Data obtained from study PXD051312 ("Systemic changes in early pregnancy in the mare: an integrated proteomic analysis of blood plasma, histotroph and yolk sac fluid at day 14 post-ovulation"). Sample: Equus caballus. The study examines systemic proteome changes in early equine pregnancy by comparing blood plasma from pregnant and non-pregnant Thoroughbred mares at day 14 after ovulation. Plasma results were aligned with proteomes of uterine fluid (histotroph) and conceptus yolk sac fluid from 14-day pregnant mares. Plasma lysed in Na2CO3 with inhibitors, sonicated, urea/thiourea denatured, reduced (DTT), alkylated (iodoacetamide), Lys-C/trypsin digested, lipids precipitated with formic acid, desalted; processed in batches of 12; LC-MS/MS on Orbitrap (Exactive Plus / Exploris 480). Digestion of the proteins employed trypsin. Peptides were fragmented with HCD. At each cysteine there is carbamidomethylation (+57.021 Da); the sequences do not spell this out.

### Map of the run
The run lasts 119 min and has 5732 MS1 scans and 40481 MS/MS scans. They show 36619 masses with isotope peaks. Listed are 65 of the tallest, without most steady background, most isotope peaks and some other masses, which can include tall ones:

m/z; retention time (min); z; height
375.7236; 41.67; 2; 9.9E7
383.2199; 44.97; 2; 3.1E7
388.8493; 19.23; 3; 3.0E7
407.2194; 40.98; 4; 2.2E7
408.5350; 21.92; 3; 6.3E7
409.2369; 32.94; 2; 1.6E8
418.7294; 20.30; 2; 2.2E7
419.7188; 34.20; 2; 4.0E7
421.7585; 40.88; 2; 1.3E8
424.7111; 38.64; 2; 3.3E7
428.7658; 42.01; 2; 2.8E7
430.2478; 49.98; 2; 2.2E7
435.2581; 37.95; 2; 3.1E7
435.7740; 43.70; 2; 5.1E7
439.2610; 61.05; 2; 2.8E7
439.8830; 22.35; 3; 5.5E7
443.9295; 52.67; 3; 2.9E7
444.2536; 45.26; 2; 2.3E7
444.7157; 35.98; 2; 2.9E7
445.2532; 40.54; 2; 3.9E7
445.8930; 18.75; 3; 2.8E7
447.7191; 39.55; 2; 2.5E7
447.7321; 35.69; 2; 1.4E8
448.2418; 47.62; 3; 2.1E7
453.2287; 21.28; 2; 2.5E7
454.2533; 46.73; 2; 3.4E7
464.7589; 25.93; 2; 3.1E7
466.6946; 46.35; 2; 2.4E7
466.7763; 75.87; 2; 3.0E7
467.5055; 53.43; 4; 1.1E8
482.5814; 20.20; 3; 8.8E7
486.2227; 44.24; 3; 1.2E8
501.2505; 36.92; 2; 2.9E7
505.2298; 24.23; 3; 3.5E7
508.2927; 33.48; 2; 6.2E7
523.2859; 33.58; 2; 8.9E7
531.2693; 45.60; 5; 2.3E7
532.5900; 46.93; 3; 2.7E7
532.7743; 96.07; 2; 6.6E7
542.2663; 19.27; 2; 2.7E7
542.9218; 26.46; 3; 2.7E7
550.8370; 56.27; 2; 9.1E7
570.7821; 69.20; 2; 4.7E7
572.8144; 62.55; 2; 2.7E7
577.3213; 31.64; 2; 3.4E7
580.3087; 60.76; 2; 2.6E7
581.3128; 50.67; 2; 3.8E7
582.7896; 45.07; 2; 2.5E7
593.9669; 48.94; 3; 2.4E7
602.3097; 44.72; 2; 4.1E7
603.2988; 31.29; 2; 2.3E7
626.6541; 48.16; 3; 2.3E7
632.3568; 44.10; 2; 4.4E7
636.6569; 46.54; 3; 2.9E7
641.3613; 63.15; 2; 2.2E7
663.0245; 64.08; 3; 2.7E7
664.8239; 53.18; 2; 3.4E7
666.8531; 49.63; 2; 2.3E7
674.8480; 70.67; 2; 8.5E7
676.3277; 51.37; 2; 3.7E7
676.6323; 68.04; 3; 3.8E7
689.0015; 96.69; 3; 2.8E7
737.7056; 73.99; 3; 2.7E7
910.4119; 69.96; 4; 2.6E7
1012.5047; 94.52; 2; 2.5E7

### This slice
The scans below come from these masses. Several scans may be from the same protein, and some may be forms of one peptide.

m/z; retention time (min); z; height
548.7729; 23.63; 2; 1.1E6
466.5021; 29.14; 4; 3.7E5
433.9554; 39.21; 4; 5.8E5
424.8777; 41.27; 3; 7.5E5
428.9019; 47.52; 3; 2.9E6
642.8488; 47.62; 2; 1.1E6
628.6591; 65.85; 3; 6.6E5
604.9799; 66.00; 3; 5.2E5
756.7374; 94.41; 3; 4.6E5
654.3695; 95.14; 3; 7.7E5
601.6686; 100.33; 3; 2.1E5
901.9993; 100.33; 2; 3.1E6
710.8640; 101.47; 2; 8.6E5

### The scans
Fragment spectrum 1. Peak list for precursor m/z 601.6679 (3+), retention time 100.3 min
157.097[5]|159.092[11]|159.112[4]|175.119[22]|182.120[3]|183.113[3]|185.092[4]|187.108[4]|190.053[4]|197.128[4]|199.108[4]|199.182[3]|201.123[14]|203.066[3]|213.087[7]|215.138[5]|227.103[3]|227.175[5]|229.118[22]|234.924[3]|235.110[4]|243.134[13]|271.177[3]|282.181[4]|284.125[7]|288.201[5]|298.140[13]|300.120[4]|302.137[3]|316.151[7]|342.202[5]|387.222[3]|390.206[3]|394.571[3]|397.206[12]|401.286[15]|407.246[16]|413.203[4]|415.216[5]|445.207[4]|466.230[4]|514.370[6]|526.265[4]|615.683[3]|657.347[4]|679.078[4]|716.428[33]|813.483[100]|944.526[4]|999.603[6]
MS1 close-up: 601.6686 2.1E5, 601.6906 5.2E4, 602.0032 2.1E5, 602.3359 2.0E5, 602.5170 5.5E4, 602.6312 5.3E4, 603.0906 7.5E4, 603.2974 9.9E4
Marked peaks: 175.119 y(1) +R, 288.201 y(2) +I, 401.286 y(3) +L, 514.370 y(4) +L, 716.428 y(6) +DS, 813.483 y(7) +P, 407.246 y(7)++, 229.118 b(2) +LD, 316.151 b(3) +S, 415.216 b(4) +V, 657.347 b(6) +IE, 271.177 y(2)-NH3, 298.140 b(3)-H2O, 397.206 b(4)-H2O, 201.123 a(2), 387.222 a(4), 159.112 int SV-CO, 185.092 int PD-CO, 187.108 int SV, 197.128 int VP, 199.182 int LL-CO, 203.066 int DS, 213.087 int PD, 215.138 int IE-CO, 227.175 int LL, 243.134 int IE, 300.120 int PDS, 342.202 int VIE, 413.203 int PDSL
Sequence: LDSVIEFSVPDSLLIR
Certainty: firm
From: Adenylate kinase 2, mitochondrial (AK2, F6XJN4)

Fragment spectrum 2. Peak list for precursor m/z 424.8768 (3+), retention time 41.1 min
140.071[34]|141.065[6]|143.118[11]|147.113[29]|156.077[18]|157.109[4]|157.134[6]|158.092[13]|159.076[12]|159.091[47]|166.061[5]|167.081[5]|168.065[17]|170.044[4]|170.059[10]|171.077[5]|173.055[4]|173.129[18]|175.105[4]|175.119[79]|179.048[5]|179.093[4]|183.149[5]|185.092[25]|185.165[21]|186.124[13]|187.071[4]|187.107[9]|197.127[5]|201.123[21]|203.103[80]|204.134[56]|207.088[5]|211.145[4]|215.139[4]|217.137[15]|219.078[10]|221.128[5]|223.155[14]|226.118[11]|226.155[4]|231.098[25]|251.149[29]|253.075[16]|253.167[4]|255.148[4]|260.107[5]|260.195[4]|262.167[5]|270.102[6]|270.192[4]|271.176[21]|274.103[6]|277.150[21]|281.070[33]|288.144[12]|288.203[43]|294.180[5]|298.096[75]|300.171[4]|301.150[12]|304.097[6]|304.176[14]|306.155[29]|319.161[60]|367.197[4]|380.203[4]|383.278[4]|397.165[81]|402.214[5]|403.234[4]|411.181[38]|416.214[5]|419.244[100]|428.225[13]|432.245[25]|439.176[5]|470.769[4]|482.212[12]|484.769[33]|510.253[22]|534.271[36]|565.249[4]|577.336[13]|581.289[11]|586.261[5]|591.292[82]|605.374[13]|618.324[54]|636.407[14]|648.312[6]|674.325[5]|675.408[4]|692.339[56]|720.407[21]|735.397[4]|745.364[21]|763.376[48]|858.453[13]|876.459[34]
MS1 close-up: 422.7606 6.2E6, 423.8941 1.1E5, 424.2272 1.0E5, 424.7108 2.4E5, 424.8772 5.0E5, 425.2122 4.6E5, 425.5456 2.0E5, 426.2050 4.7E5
Marked peaks: 175.119 y(1) +R, 288.203 y(2) +L, 419.244 y(3) +M, 534.271 y(4) +D, 591.292 y(5) +G, 692.339 y(6) +T, 763.376 y(7) +A, 876.459 y(8) +L, 260.107 b(2) +VC, 397.165 b(3) +H, 510.253 b(4) +L, 581.289 b(5) +A, 157.109 y(1)-H2O, 158.092 y(1)-NH3, 270.192 y(2)-H2O, 271.176 y(2)-NH3, 402.214 y(3)-NH3, 674.325 y(6)-H2O, 745.364 y(7)-H2O, 858.453 y(8)-H2O, 274.103 int TGD, 304.097 int GDM, 411.181 int CHL
Sequence: VCHLATGDMLR
Certainty: firm
From: Adenylate kinase 2, mitochondrial (AK2, F6XJN4)

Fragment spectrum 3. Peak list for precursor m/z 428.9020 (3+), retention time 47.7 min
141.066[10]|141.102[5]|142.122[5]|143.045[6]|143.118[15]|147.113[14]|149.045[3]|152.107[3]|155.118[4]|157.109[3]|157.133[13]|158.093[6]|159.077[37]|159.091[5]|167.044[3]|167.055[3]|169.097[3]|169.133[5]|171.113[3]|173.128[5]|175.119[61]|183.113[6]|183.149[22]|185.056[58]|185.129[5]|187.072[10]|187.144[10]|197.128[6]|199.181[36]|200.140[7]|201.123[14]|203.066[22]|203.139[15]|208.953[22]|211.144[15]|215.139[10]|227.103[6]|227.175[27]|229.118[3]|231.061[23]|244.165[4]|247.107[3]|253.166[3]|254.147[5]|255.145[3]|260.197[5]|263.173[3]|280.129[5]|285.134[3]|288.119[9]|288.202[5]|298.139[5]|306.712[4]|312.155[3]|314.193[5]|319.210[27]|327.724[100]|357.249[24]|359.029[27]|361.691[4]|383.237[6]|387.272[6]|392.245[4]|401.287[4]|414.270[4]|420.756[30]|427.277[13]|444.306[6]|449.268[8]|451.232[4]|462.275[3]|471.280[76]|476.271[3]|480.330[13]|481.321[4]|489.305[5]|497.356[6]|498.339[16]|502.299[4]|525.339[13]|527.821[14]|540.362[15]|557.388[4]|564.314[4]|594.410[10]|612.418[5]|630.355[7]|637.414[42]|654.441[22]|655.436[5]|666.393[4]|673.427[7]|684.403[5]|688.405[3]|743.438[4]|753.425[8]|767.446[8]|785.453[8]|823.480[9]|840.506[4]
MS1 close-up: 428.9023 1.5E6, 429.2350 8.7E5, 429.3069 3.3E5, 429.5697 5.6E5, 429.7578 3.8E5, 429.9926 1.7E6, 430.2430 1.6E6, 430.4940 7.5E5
Marked peaks: 175.119 y(1) +R, 444.306 y(3) +IR, 557.388 y(4) +L, 654.441 y(5) +P, 327.724 y(5)++, 392.245 y(6)++ +E, 840.506 y(7) +G, 420.756 y(7)++, 471.280 y(8)++ +T, 527.821 y(9)++ +I, 231.061 b(2) +DD, 157.109 y(1)-H2O, 158.093 y(1)-NH3, 314.193 y(2)-NH3, 427.277 y(3)-NH3, 540.362 y(4)-NH3, 637.414 y(5)-NH3, 319.210 y(5)-NH3++, 383.237 y(6)-H2O++, 823.480 y(7)-NH3, 462.275 y(8)-H2O++, 203.066 a(2), 141.066 int TG-H2O, 159.077 int TG, 183.149 int PL-CO, 187.072 int GE, 187.144 int IT-CO, 197.128 int IT-H2O, 199.181 int LI-CO, 201.123 int DI-CO, 211.144 int PL, 215.139 int IT, 227.103 int EP, 227.175 int LI, 229.118 int DI, 288.119 int TGE, 480.330 int PLIR
Sequence: DDITGEPLIRR
Certainty: firm
From: Adenylate kinase 2, mitochondrial (AK2, F6XJN4)

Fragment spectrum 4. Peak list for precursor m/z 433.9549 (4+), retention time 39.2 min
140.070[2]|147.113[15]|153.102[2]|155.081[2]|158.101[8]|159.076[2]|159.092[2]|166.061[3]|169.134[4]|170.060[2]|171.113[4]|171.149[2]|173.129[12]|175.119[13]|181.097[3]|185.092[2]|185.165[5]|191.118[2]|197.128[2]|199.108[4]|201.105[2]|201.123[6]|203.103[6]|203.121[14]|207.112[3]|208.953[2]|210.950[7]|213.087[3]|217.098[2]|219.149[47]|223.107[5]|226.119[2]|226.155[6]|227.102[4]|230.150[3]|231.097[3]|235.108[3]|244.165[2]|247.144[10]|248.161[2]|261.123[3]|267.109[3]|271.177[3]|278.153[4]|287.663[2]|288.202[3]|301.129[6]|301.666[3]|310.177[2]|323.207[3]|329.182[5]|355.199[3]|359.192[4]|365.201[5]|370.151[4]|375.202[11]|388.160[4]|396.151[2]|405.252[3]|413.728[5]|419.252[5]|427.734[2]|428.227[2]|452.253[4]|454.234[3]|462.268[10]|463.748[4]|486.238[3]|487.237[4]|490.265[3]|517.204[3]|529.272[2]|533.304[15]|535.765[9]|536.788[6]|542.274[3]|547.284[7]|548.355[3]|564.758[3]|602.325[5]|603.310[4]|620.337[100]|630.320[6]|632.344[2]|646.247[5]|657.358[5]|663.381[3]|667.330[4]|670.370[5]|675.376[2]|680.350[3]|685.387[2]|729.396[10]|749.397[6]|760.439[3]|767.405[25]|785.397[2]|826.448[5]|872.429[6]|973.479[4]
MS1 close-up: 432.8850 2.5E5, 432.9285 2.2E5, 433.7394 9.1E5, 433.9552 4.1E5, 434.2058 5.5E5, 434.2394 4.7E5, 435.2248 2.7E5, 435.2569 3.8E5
Marked peaks: 147.113 y(1) +K, 278.153 y(2) +M, 375.202 y(3) +P, 632.344 y(5) +KE, 729.396 y(6) +P, 365.201 y(6)++, 826.448 y(7) +P, 413.728 y(7)++, 388.160 b(3) +SYH, 517.204 b(4) +E, 646.247 b(5) +E, 261.123 y(2)-NH3, 486.238 y(4)-H2O, 535.765 y(9)-NH3++, 370.151 b(3)-H2O, 223.107 a(2)
Sequence: SYHEEFNPPKEPMK
Certainty: firm
From: Adenylate kinase 2, mitochondrial (AK2, F6XJN4)

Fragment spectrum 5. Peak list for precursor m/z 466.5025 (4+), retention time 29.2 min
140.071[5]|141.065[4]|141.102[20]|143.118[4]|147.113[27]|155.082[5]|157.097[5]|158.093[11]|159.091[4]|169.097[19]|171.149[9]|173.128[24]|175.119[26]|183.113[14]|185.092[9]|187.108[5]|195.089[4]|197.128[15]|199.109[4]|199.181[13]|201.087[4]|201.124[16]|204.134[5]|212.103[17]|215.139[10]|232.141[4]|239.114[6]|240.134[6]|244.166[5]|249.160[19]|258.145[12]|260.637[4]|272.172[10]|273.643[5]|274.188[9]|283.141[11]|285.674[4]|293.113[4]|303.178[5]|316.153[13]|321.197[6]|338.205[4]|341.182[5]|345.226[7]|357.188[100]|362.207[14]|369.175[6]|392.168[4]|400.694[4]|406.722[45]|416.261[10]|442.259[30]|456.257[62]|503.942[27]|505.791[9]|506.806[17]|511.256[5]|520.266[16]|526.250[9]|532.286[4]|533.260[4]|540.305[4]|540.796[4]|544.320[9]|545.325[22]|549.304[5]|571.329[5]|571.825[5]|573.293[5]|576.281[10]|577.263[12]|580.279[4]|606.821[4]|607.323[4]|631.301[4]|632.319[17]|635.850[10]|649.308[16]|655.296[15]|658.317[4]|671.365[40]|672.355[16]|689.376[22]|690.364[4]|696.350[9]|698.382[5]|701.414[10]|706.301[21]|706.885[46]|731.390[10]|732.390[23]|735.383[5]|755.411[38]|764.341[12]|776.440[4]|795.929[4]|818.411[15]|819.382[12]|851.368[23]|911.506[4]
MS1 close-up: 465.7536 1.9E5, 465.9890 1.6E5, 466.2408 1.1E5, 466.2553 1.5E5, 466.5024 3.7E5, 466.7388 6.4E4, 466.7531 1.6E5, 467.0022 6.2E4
Marked peaks: 175.119 y(1) +R, 345.226 y(3) +GI, 285.674 y(5)++ +PQ, 506.806 y(9)++, 338.205 y(9)+++, 571.329 y(10)++ +E, 635.850 y(11)++ +E, 671.365 y(12)++ +A, 706.885 y(13)++ +A, 755.411 y(14)++ +P, 503.942 y(14)+++, 169.097 b(2) +AP, 283.141 b(3) +N, 158.093 y(1)-NH3, 456.257 y(4)-NH3, 576.281 b(7)-NH3, 141.102 a(2), 240.134 int APA, 357.188 int EAR, 369.175 int PAAE
Sequence: APNAPAAEEARKSPQGIR
Certainty: firm
From: Adenylate kinase 2, mitochondrial (AK2, F6XJN4)

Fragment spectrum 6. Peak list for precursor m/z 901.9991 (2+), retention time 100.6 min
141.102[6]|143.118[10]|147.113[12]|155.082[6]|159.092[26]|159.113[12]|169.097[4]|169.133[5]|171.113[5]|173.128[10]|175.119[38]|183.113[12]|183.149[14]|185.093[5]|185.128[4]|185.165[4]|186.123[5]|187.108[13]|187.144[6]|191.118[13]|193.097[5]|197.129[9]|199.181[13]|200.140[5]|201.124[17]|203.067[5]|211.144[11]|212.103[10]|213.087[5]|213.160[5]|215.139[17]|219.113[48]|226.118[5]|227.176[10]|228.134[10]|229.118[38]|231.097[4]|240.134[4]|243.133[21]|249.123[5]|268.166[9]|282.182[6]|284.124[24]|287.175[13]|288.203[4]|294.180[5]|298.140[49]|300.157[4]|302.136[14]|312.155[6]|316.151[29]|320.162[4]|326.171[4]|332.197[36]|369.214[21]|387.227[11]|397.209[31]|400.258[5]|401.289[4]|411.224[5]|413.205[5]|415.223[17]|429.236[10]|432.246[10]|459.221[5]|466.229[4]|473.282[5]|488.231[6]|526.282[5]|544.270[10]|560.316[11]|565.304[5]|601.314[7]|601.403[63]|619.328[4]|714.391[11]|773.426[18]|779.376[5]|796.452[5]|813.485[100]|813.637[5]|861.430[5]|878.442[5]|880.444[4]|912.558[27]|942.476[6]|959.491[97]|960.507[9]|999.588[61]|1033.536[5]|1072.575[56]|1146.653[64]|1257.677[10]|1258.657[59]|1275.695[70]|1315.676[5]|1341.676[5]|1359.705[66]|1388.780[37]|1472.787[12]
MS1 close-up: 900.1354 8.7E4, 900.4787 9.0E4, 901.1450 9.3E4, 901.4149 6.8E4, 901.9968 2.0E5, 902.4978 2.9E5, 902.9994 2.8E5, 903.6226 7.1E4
Same neutral mass as scan 1, at another charge and at about the same time. Recurring here: that scan's b(2), b(3), b(4), y(1), y(2), y(3) and y(7).
Marked peaks: 175.119 y(1) +R, 288.203 y(2) +I, 401.289 y(3) +L, 601.403 y(5) +SL, 813.485 y(7) +PD, 912.558 y(8) +V, 999.588 y(9) +S, 1146.653 y(10) +F, 1275.695 y(11) +E, 1388.780 y(12) +I, 229.118 b(2) +LD, 316.151 b(3) +S, 415.223 b(4) +V, 796.452 y(7)-NH3, 1257.677 y(11)-H2O, 298.140 b(3)-H2O, 397.209 b(4)-H2O, 201.124 a(2), 387.227 a(4), 159.113 int SV-CO, 169.097 int SV-H2O, 169.133 int VP-CO, 185.093 int PD-CO, 185.165 int VI-CO, 187.108 int SV, 197.129 int VP, 199.181 int LL-CO, 203.067 int DS, 213.087 int PD, 213.160 int VI, 215.139 int IE-CO, 227.176 int LL, 243.133 int IE, 284.124 int DSV-H2O, 302.136 int DSV, 312.155 int VPD, 413.205 int PDSL, 429.236 int SVIE
Sequence: LDSVIEFSVPDSLLIR
Certainty: firm
From: Adenylate kinase 2, mitochondrial (AK2, F6XJN4)

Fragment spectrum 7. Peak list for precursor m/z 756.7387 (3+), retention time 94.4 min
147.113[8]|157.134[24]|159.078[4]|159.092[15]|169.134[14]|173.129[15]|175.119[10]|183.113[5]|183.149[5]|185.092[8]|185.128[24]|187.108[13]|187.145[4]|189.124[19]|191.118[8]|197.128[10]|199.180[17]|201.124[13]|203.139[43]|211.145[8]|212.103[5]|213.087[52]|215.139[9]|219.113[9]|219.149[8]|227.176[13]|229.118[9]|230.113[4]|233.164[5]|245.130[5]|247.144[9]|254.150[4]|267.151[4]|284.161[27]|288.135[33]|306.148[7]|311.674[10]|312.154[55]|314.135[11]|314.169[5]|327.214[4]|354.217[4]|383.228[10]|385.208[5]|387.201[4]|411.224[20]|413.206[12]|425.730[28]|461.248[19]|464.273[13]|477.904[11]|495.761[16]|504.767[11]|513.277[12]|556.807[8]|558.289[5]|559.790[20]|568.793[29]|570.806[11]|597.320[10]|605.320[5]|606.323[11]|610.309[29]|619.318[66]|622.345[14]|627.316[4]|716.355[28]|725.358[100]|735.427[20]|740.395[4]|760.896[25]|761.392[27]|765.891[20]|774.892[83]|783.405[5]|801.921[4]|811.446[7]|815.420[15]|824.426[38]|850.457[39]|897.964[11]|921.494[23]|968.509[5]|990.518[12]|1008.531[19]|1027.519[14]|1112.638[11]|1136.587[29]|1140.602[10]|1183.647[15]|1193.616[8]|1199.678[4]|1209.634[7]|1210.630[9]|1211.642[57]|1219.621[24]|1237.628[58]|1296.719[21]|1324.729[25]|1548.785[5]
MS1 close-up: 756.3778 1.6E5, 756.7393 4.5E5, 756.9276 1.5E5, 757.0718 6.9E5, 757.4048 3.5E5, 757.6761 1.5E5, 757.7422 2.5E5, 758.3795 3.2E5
Marked peaks: 203.139 y(2) +LA, 327.214 b(3) +RGI, 464.273 b(4) +H, 622.345 b(6) +SA, 311.674 b(6)++, 735.427 b(7) +I, 850.457 b(8) +D, 425.730 b(8)++, 921.494 b(9) +A, 461.248 b(9)++, 1008.531 b(10) +S, 504.767 b(10)++, 1136.587 b(11) +Q, 568.793 b(11)++, 1237.628 b(12) +T, 619.318 b(12)++, 725.358 b(14)++ +PD, 1548.785 b(15) +V, 774.892 b(15)++, 824.426 b(16)++ +V, 897.964 b(17)++ +F, 185.128 y(2)-H2O, 267.151 b(5)-H2O++, 605.320 b(6)-NH3, 990.518 b(10)-H2O, 495.761 b(10)-H2O++, 559.790 b(11)-H2O++, 1219.621 b(12)-H2O, 610.309 b(12)-H2O++, 716.355 b(14)-H2O++, 765.891 b(15)-H2O++, 815.420 b(16)-H2O++, 1209.634 a(12), 159.078 int SA, 173.129 int SI-CO, 183.113 int SI-H2O, 185.092 int PD-CO, 191.118 int FA-CO, 199.180 int IL-CO, 201.124 int SI, 212.103 int QT-H2O, 213.087 int PD, 219.113 int FA, 219.149 int VF-CO, 227.176 int IL, 229.118 int ID, 230.113 int QT, 247.144 int VF, 288.135 int FAS-H2O, 306.148 int FAS, 312.154 int PDV, 314.135 int TPD, 314.169 int DVV, 411.224 int PDVV, 413.206 int TPDV, 558.289 int PDVVF, 1210.630 a(12) M+1
Sequence: RGIHSAIDASQTPDVVFASILA
Certainty: firm
From: Adenylate kinase 2, mitochondrial (AK2, F6XJN4)

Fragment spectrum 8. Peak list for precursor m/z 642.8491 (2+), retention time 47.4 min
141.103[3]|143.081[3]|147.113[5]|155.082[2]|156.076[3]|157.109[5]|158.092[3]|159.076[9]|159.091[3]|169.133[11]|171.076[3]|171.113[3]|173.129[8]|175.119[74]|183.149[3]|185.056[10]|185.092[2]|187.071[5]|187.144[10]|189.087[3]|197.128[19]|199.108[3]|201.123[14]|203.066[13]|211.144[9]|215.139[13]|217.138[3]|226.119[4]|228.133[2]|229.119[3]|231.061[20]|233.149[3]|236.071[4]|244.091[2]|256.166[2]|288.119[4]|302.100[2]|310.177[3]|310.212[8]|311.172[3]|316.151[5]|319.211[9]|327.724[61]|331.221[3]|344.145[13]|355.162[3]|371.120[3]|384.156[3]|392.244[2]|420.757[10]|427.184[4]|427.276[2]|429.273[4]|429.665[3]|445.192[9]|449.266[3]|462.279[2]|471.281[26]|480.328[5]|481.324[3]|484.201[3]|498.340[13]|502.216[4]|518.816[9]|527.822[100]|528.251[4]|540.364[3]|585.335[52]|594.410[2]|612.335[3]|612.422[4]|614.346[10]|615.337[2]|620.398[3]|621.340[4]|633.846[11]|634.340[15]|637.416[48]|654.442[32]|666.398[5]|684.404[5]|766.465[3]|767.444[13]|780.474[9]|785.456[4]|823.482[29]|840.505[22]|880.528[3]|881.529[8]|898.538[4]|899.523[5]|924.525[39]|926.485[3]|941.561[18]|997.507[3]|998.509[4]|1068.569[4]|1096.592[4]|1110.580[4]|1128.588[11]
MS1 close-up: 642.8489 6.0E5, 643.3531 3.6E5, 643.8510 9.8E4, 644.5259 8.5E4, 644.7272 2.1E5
The same neutral mass as scan 3, in a different charge state and at about the same time. The peaks in common include scan 3's y(1), y(5), y(5)++, y(6)++, y(7), y(7)++, y(8)++ and y(9)++.
Marked peaks: 175.119 y(1) +R, 331.221 y(2) +R, 654.442 y(5) +PLI, 327.724 y(5)++, 392.244 y(6)++ +E, 840.505 y(7) +G, 420.757 y(7)++, 941.561 y(8) +T, 471.281 y(8)++, 527.822 y(9)++ +I, 585.335 y(10)++ +D, 231.061 b(2) +DD, 344.145 b(3) +I, 445.192 b(4) +T, 502.216 b(5) +G, 1110.580 b(10), 157.109 y(1)-H2O, 158.092 y(1)-NH3, 427.276 y(3)-NH3, 540.364 y(4)-NH3, 637.416 y(5)-NH3, 319.211 y(5)-NH3++, 766.465 y(6)-NH3, 823.482 y(7)-NH3, 924.525 y(8)-NH3, 462.279 y(8)-H2O++, 518.816 y(9)-H2O++, 427.184 b(4)-H2O, 484.201 b(5)-H2O, 203.066 a(2), 316.151 a(3), 633.846 parent-H2O++, 634.340 parent-NH3++, 159.076 int TG, 183.149 int PL-CO, 187.071 int GE, 187.144 int IT-CO, 197.128 int IT-H2O, 201.123 int DI-CO, 211.144 int PL, 215.139 int IT, 229.119 int DI, 288.119 int TGE, 480.328 int PLIR
Sequence: DDITGEPLIRR
Certainty: firm
From: Adenylate kinase 2, mitochondrial (AK2, F6XJN4)

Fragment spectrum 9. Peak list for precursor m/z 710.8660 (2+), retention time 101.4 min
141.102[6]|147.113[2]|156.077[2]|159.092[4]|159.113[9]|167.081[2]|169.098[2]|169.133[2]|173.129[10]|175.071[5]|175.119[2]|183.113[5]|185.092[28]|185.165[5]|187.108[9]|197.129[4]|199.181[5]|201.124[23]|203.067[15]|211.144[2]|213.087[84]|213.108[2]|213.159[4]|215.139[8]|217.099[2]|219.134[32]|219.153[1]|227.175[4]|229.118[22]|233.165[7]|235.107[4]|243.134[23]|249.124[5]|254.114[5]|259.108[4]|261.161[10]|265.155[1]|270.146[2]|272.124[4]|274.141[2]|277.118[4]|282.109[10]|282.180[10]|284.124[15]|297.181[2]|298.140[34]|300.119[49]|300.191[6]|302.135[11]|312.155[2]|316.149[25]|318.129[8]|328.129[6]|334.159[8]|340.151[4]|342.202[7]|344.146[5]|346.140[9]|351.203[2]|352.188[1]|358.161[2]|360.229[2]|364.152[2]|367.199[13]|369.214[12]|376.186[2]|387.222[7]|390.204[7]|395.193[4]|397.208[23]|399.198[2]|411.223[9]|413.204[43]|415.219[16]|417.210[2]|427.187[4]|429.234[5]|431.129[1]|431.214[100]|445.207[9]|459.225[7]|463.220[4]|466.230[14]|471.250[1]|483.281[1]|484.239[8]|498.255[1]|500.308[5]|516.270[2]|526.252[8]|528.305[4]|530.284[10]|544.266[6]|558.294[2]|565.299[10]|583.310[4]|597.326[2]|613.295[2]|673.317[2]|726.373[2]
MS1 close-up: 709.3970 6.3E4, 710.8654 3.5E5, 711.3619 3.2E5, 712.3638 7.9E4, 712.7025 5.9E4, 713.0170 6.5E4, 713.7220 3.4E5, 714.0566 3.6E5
Against scan 1, this peptide measures about 382.26 Da lighter. The peaks in common include scan 1's b(2), b(3) and b(4). Moved by the same mass: that scan's y(6) to 334.159 (y(3) here), y(7) to 431.214 (y(4) here).
Marked peaks: 219.134 y(2) +SL, 334.159 y(3) +D, 431.214 y(4) +P, 530.284 y(5) +V, 229.118 b(2) +LD, 316.149 b(3) +S, 415.219 b(4) +V, 528.305 b(5) +I, 413.204 y(4)-H2O, 298.140 b(3)-H2O, 397.208 b(4)-H2O, 201.124 a(2), 387.222 a(4), 500.308 a(5), 282.109 int PDS-H2O, 282.180 int SVI-H2O, 284.124 int DSV-H2O, 300.119 int PDS, 300.191 int SVI, 302.135 int DSV, 312.155 int VPD, 342.202 int VIE, 346.140 int EFS-H2O, 364.152 int EFS, 390.204 int IEF, 429.234 int SVIE, 463.220 int EFSV
Sequence: LDSVIEFSVPDSL
Certainty: firm
From: Adenylate kinase 2, mitochondrial (AK2, F6XJN4)

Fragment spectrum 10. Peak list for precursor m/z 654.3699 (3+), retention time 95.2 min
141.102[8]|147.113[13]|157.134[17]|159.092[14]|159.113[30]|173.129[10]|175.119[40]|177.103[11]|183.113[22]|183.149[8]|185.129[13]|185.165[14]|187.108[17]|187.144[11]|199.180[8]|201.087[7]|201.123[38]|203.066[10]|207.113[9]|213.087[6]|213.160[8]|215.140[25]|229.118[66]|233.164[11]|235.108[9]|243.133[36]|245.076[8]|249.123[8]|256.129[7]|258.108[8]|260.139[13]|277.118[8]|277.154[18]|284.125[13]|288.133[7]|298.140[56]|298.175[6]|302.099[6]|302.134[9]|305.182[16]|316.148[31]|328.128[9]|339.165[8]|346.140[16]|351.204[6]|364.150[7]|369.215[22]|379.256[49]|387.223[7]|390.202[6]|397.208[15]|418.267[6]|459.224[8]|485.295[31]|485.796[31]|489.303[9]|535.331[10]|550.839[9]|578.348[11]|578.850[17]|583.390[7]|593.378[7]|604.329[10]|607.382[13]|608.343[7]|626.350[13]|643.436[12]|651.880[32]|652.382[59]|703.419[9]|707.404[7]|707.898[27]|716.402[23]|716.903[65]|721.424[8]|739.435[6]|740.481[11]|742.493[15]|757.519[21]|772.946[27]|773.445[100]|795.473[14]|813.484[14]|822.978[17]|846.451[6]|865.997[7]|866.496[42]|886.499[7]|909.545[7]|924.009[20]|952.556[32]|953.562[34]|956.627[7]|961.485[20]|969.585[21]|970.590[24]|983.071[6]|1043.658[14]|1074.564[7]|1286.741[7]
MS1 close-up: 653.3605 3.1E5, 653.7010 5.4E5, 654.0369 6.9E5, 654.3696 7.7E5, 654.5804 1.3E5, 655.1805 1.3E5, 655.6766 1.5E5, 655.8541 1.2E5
Marked peaks: 175.119 y(1) +R, 379.256 y(6)++, 969.585 y(8) +PD, 485.295 y(8)++, 578.348 y(10)++ +SV, 651.880 y(11)++ +F, 716.402 y(12)++ +E, 772.946 y(13)++ +I, 865.997 y(15)++ +SV, 229.118 b(2) +LD, 316.148 b(3) +S, 740.481 y(6)-NH3, 952.556 y(8)-NH3, 298.140 b(3)-H2O, 397.208 b(4)-H2O, 201.123 a(2), 284.125 int DSV-H2O, 302.134 int DSV, 346.140 int EFS-H2O, 364.150 int EFS, 390.202 int IEF, 485.796 y(8)++ M+1, 578.850 y(10)++ M+1, 652.382 y(11)++ M+1, 716.903 y(12)++ M+1, 773.445 y(13)++ M+1, 866.496 y(15)++ M+1, 953.562 y(8)-NH3 M+1, 970.590 y(8) M+1
Sequence: LDSVIEFSVPDSLLIRR via the M+2 peak
Certainty: firm
From: Adenylate kinase 2, mitochondrial (AK2, F6XJN4)

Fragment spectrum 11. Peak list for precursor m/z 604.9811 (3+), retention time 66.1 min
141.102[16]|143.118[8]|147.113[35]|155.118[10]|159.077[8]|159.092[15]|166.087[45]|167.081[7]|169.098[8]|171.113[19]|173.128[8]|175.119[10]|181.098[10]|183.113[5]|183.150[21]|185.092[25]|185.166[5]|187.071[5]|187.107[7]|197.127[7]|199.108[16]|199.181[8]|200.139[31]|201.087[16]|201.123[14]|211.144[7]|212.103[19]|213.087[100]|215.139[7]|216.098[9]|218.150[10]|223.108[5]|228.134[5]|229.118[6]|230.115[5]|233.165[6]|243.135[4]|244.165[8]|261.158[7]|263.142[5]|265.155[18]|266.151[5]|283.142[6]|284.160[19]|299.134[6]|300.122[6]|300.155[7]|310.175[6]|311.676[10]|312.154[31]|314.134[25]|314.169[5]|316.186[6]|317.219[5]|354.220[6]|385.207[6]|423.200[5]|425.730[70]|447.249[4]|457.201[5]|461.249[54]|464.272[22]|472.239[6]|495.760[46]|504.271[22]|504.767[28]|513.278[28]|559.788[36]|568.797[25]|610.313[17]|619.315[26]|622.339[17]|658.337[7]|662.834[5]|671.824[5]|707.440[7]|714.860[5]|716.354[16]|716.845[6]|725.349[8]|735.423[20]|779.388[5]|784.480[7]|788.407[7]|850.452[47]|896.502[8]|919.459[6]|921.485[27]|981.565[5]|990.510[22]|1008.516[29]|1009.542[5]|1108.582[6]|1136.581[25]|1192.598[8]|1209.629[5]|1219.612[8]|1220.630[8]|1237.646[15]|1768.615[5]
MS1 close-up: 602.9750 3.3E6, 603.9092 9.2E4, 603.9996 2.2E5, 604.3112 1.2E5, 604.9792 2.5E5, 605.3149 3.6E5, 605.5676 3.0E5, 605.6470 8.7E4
Compared with scan 7, the neutral mass is about 455.27 Da lighter. Recurring here: that scan's b(9)++, b(10), b(10)++, b(11), b(11)++, b(12), b(12)++ and b(14)++.
Marked peaks: 166.087 y(1) +F, 265.155 y(2) +V, 464.272 b(4), 622.339 b(6) +SA, 311.676 b(6)++, 735.423 b(7) +I, 850.452 b(8) +D, 425.730 b(8)++, 921.485 b(9) +A, 461.249 b(9)++, 1008.516 b(10) +S, 504.767 b(10)++, 1136.581 b(11) +Q, 568.797 b(11)++, 1237.646 b(12) +T, 619.315 b(12)++, 725.349 b(14)++ +PD, 447.249 b(4)-NH3, 990.510 b(10)-H2O, 495.760 b(10)-H2O++, 559.788 b(11)-H2O++, 1219.612 b(12)-H2O, 610.313 b(12)-H2O++, 716.354 b(14)-H2O++, 716.845 b(14)-NH3++, 1108.582 a(11), 1209.629 a(12), 143.118 int GI-CO, 159.077 int SA, 171.113 int GI, 181.098 int TP-H2O, 185.092 int PD-CO, 187.071 int DA, 199.108 int TP, 201.123 int ID-CO, 212.103 int QT-H2O, 213.087 int PD, 216.098 int SQ, 229.118 int ID, 230.115 int QT, 300.155 int AID, 312.154 int PDV, 314.134 int TPD, 314.169 int DVV
Sequence: RGIHSAIDASQTPDVVF
Certainty: firm
From: Adenylate kinase 2, mitochondrial (AK2, F6XJN4)

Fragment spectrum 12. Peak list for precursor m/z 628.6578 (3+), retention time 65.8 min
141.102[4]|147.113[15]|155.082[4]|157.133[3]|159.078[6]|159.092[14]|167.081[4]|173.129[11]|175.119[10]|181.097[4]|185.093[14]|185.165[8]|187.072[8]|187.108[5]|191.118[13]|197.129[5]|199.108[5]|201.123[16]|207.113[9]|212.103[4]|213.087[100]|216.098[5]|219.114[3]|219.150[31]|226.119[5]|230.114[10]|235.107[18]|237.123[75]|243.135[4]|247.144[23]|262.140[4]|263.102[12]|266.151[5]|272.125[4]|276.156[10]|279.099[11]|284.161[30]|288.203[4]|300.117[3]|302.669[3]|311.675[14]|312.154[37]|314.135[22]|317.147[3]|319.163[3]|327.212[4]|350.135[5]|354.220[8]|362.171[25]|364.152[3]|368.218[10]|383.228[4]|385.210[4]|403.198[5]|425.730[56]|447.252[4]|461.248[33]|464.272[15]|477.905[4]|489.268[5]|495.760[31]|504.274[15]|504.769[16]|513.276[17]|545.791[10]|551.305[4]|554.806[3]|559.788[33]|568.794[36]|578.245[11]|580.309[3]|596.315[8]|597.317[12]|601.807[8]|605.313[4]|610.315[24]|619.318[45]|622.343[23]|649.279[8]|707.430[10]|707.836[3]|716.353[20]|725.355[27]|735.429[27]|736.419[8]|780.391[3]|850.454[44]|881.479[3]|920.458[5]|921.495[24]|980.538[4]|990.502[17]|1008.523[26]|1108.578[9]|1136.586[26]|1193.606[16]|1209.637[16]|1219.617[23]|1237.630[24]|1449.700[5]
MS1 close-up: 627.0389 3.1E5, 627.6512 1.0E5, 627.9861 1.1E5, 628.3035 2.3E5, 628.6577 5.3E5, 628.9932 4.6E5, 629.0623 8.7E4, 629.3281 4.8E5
Against scan 11, this peptide measures about 71.03 Da heavier. Recurring here: that scan's b(9)++, b(10), b(10)++, b(11), b(11)++, b(12), b(12)++ and b(14)++. Moved by the same mass: scan 11's y(1) to 237.123 (y(2) here).
Marked peaks: 237.123 y(2) +FA, 327.212 b(3) +RGI, 464.272 b(4) +H, 551.305 b(5) +S, 276.156 b(5)++, 622.343 b(6) +A, 311.675 b(6)++, 735.429 b(7) +I, 368.218 b(7)++, 850.454 b(8) +D, 425.730 b(8)++, 921.495 b(9) +A, 461.248 b(9)++, 1008.523 b(10) +S, 504.769 b(10)++, 1136.586 b(11) +Q, 568.794 b(11)++, 1237.630 b(12) +T, 619.318 b(12)++, 1449.700 b(14) +PD, 725.355 b(14)++, 219.114 y(2)-H2O, 447.252 b(4)-NH3, 605.313 b(6)-NH3, 302.669 b(6)-H2O++, 990.502 b(10)-H2O, 495.760 b(10)-H2O++, 559.788 b(11)-H2O++, 1219.617 b(12)-H2O, 610.315 b(12)-H2O++, 716.353 b(14)-H2O++, 707.430 a(7), 1209.637 a(12), 159.078 int SA, 181.097 int TP-H2O, 185.093 int PD-CO, 187.072 int DA, 199.108 int TP, 212.103 int QT-H2O, 213.087 int PD, 216.098 int SQ, 219.150 int VF-CO, 230.114 int QT, 247.144 int VF, 312.154 int PDV, 314.135 int TPD, 317.147 int SQT
Sequence: RGIHSAIDASQTPDVVFA
Certainty: firm
From: Adenylate kinase 2, mitochondrial (AK2, F6XJN4)

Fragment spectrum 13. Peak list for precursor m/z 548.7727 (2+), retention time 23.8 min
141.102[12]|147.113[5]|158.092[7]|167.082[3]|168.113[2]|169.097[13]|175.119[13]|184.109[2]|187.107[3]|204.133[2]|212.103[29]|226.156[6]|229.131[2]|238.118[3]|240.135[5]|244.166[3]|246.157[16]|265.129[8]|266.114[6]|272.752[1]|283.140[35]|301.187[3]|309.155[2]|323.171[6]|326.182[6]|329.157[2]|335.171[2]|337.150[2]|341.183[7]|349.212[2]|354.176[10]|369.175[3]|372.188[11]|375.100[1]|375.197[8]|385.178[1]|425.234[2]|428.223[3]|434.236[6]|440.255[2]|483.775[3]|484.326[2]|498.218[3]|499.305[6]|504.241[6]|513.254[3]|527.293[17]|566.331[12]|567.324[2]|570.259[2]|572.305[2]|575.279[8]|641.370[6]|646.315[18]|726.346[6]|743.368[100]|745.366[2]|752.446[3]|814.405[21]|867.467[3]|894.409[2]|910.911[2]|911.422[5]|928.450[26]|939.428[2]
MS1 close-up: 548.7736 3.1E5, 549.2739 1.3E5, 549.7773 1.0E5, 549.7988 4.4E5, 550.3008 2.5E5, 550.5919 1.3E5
Relative to scan 5, the neutral mass is about 766.45 Da lighter. The peaks in common include scan 5's b(2), b(3) and y(1). Shifted by that mass, divided by the ion's charge: scan 5's y(14)++ to 372.188 (y(7)++ here).
Marked peaks: 175.119 y(1) +R, 246.157 y(2) +A, 375.197 y(3) +E, 504.241 y(4) +E, 575.279 y(5) +A, 646.315 y(6) +A, 743.368 y(7) +P, 372.188 y(7)++, 814.405 y(8) +A, 928.450 y(9) +N, 513.254 y(10)++ +P, 169.097 b(2) +AP, 283.140 b(3) +N, 354.176 b(4) +A, 158.092 y(1)-NH3, 229.131 y(2)-NH3, 726.346 y(7)-NH3, 911.422 y(9)-NH3, 265.129 b(3)-H2O, 266.114 b(3)-NH3, 337.150 b(4)-NH3, 141.102 a(2), 326.182 a(4), 184.109 int PN-CO, 212.103 int PN, 240.135 int APA, 369.175 int PAAE, 498.218 int PAAEE
Sequence: APNAPAAEEAR
Certainty: firm
From: Adenylate kinase 2, mitochondrial (AK2, F6XJN4)

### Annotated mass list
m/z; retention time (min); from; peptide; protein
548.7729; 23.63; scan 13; APNAPAAEEAR; AK2
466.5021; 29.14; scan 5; APNAPAAEEARKSPQGIR; AK2
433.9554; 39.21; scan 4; SYHEEFNPPKEPMK; AK2
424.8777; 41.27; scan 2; VCHLATGDMLR; AK2
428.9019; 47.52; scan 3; DDITGEPLIRR; AK2
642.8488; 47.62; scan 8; DDITGEPLIRR; AK2
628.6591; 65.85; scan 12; RGIHSAIDASQTPDVVFA; AK2
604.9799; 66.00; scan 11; RGIHSAIDASQTPDVVF; AK2
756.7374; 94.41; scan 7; RGIHSAIDASQTPDVVFASILA; AK2
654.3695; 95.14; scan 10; LDSVIEFSVPDSLLIRR via the M+2 peak; AK2
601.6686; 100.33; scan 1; LDSVIEFSVPDSLLIR; AK2
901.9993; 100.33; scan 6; LDSVIEFSVPDSLLIR; AK2
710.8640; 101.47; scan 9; LDSVIEFSVPDSL; AK2

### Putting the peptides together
- Scans 1, 2, 3, 4, 5, 6, 7, 8, 9, 10, 11, 12 and 13: 11 peptides of Adenylate kinase 2, mitochondrial (AK2, F6XJN4). These scans cover residues 2-19, 43-53, 124-140, 153-177 and 206-227 of its 273 residues.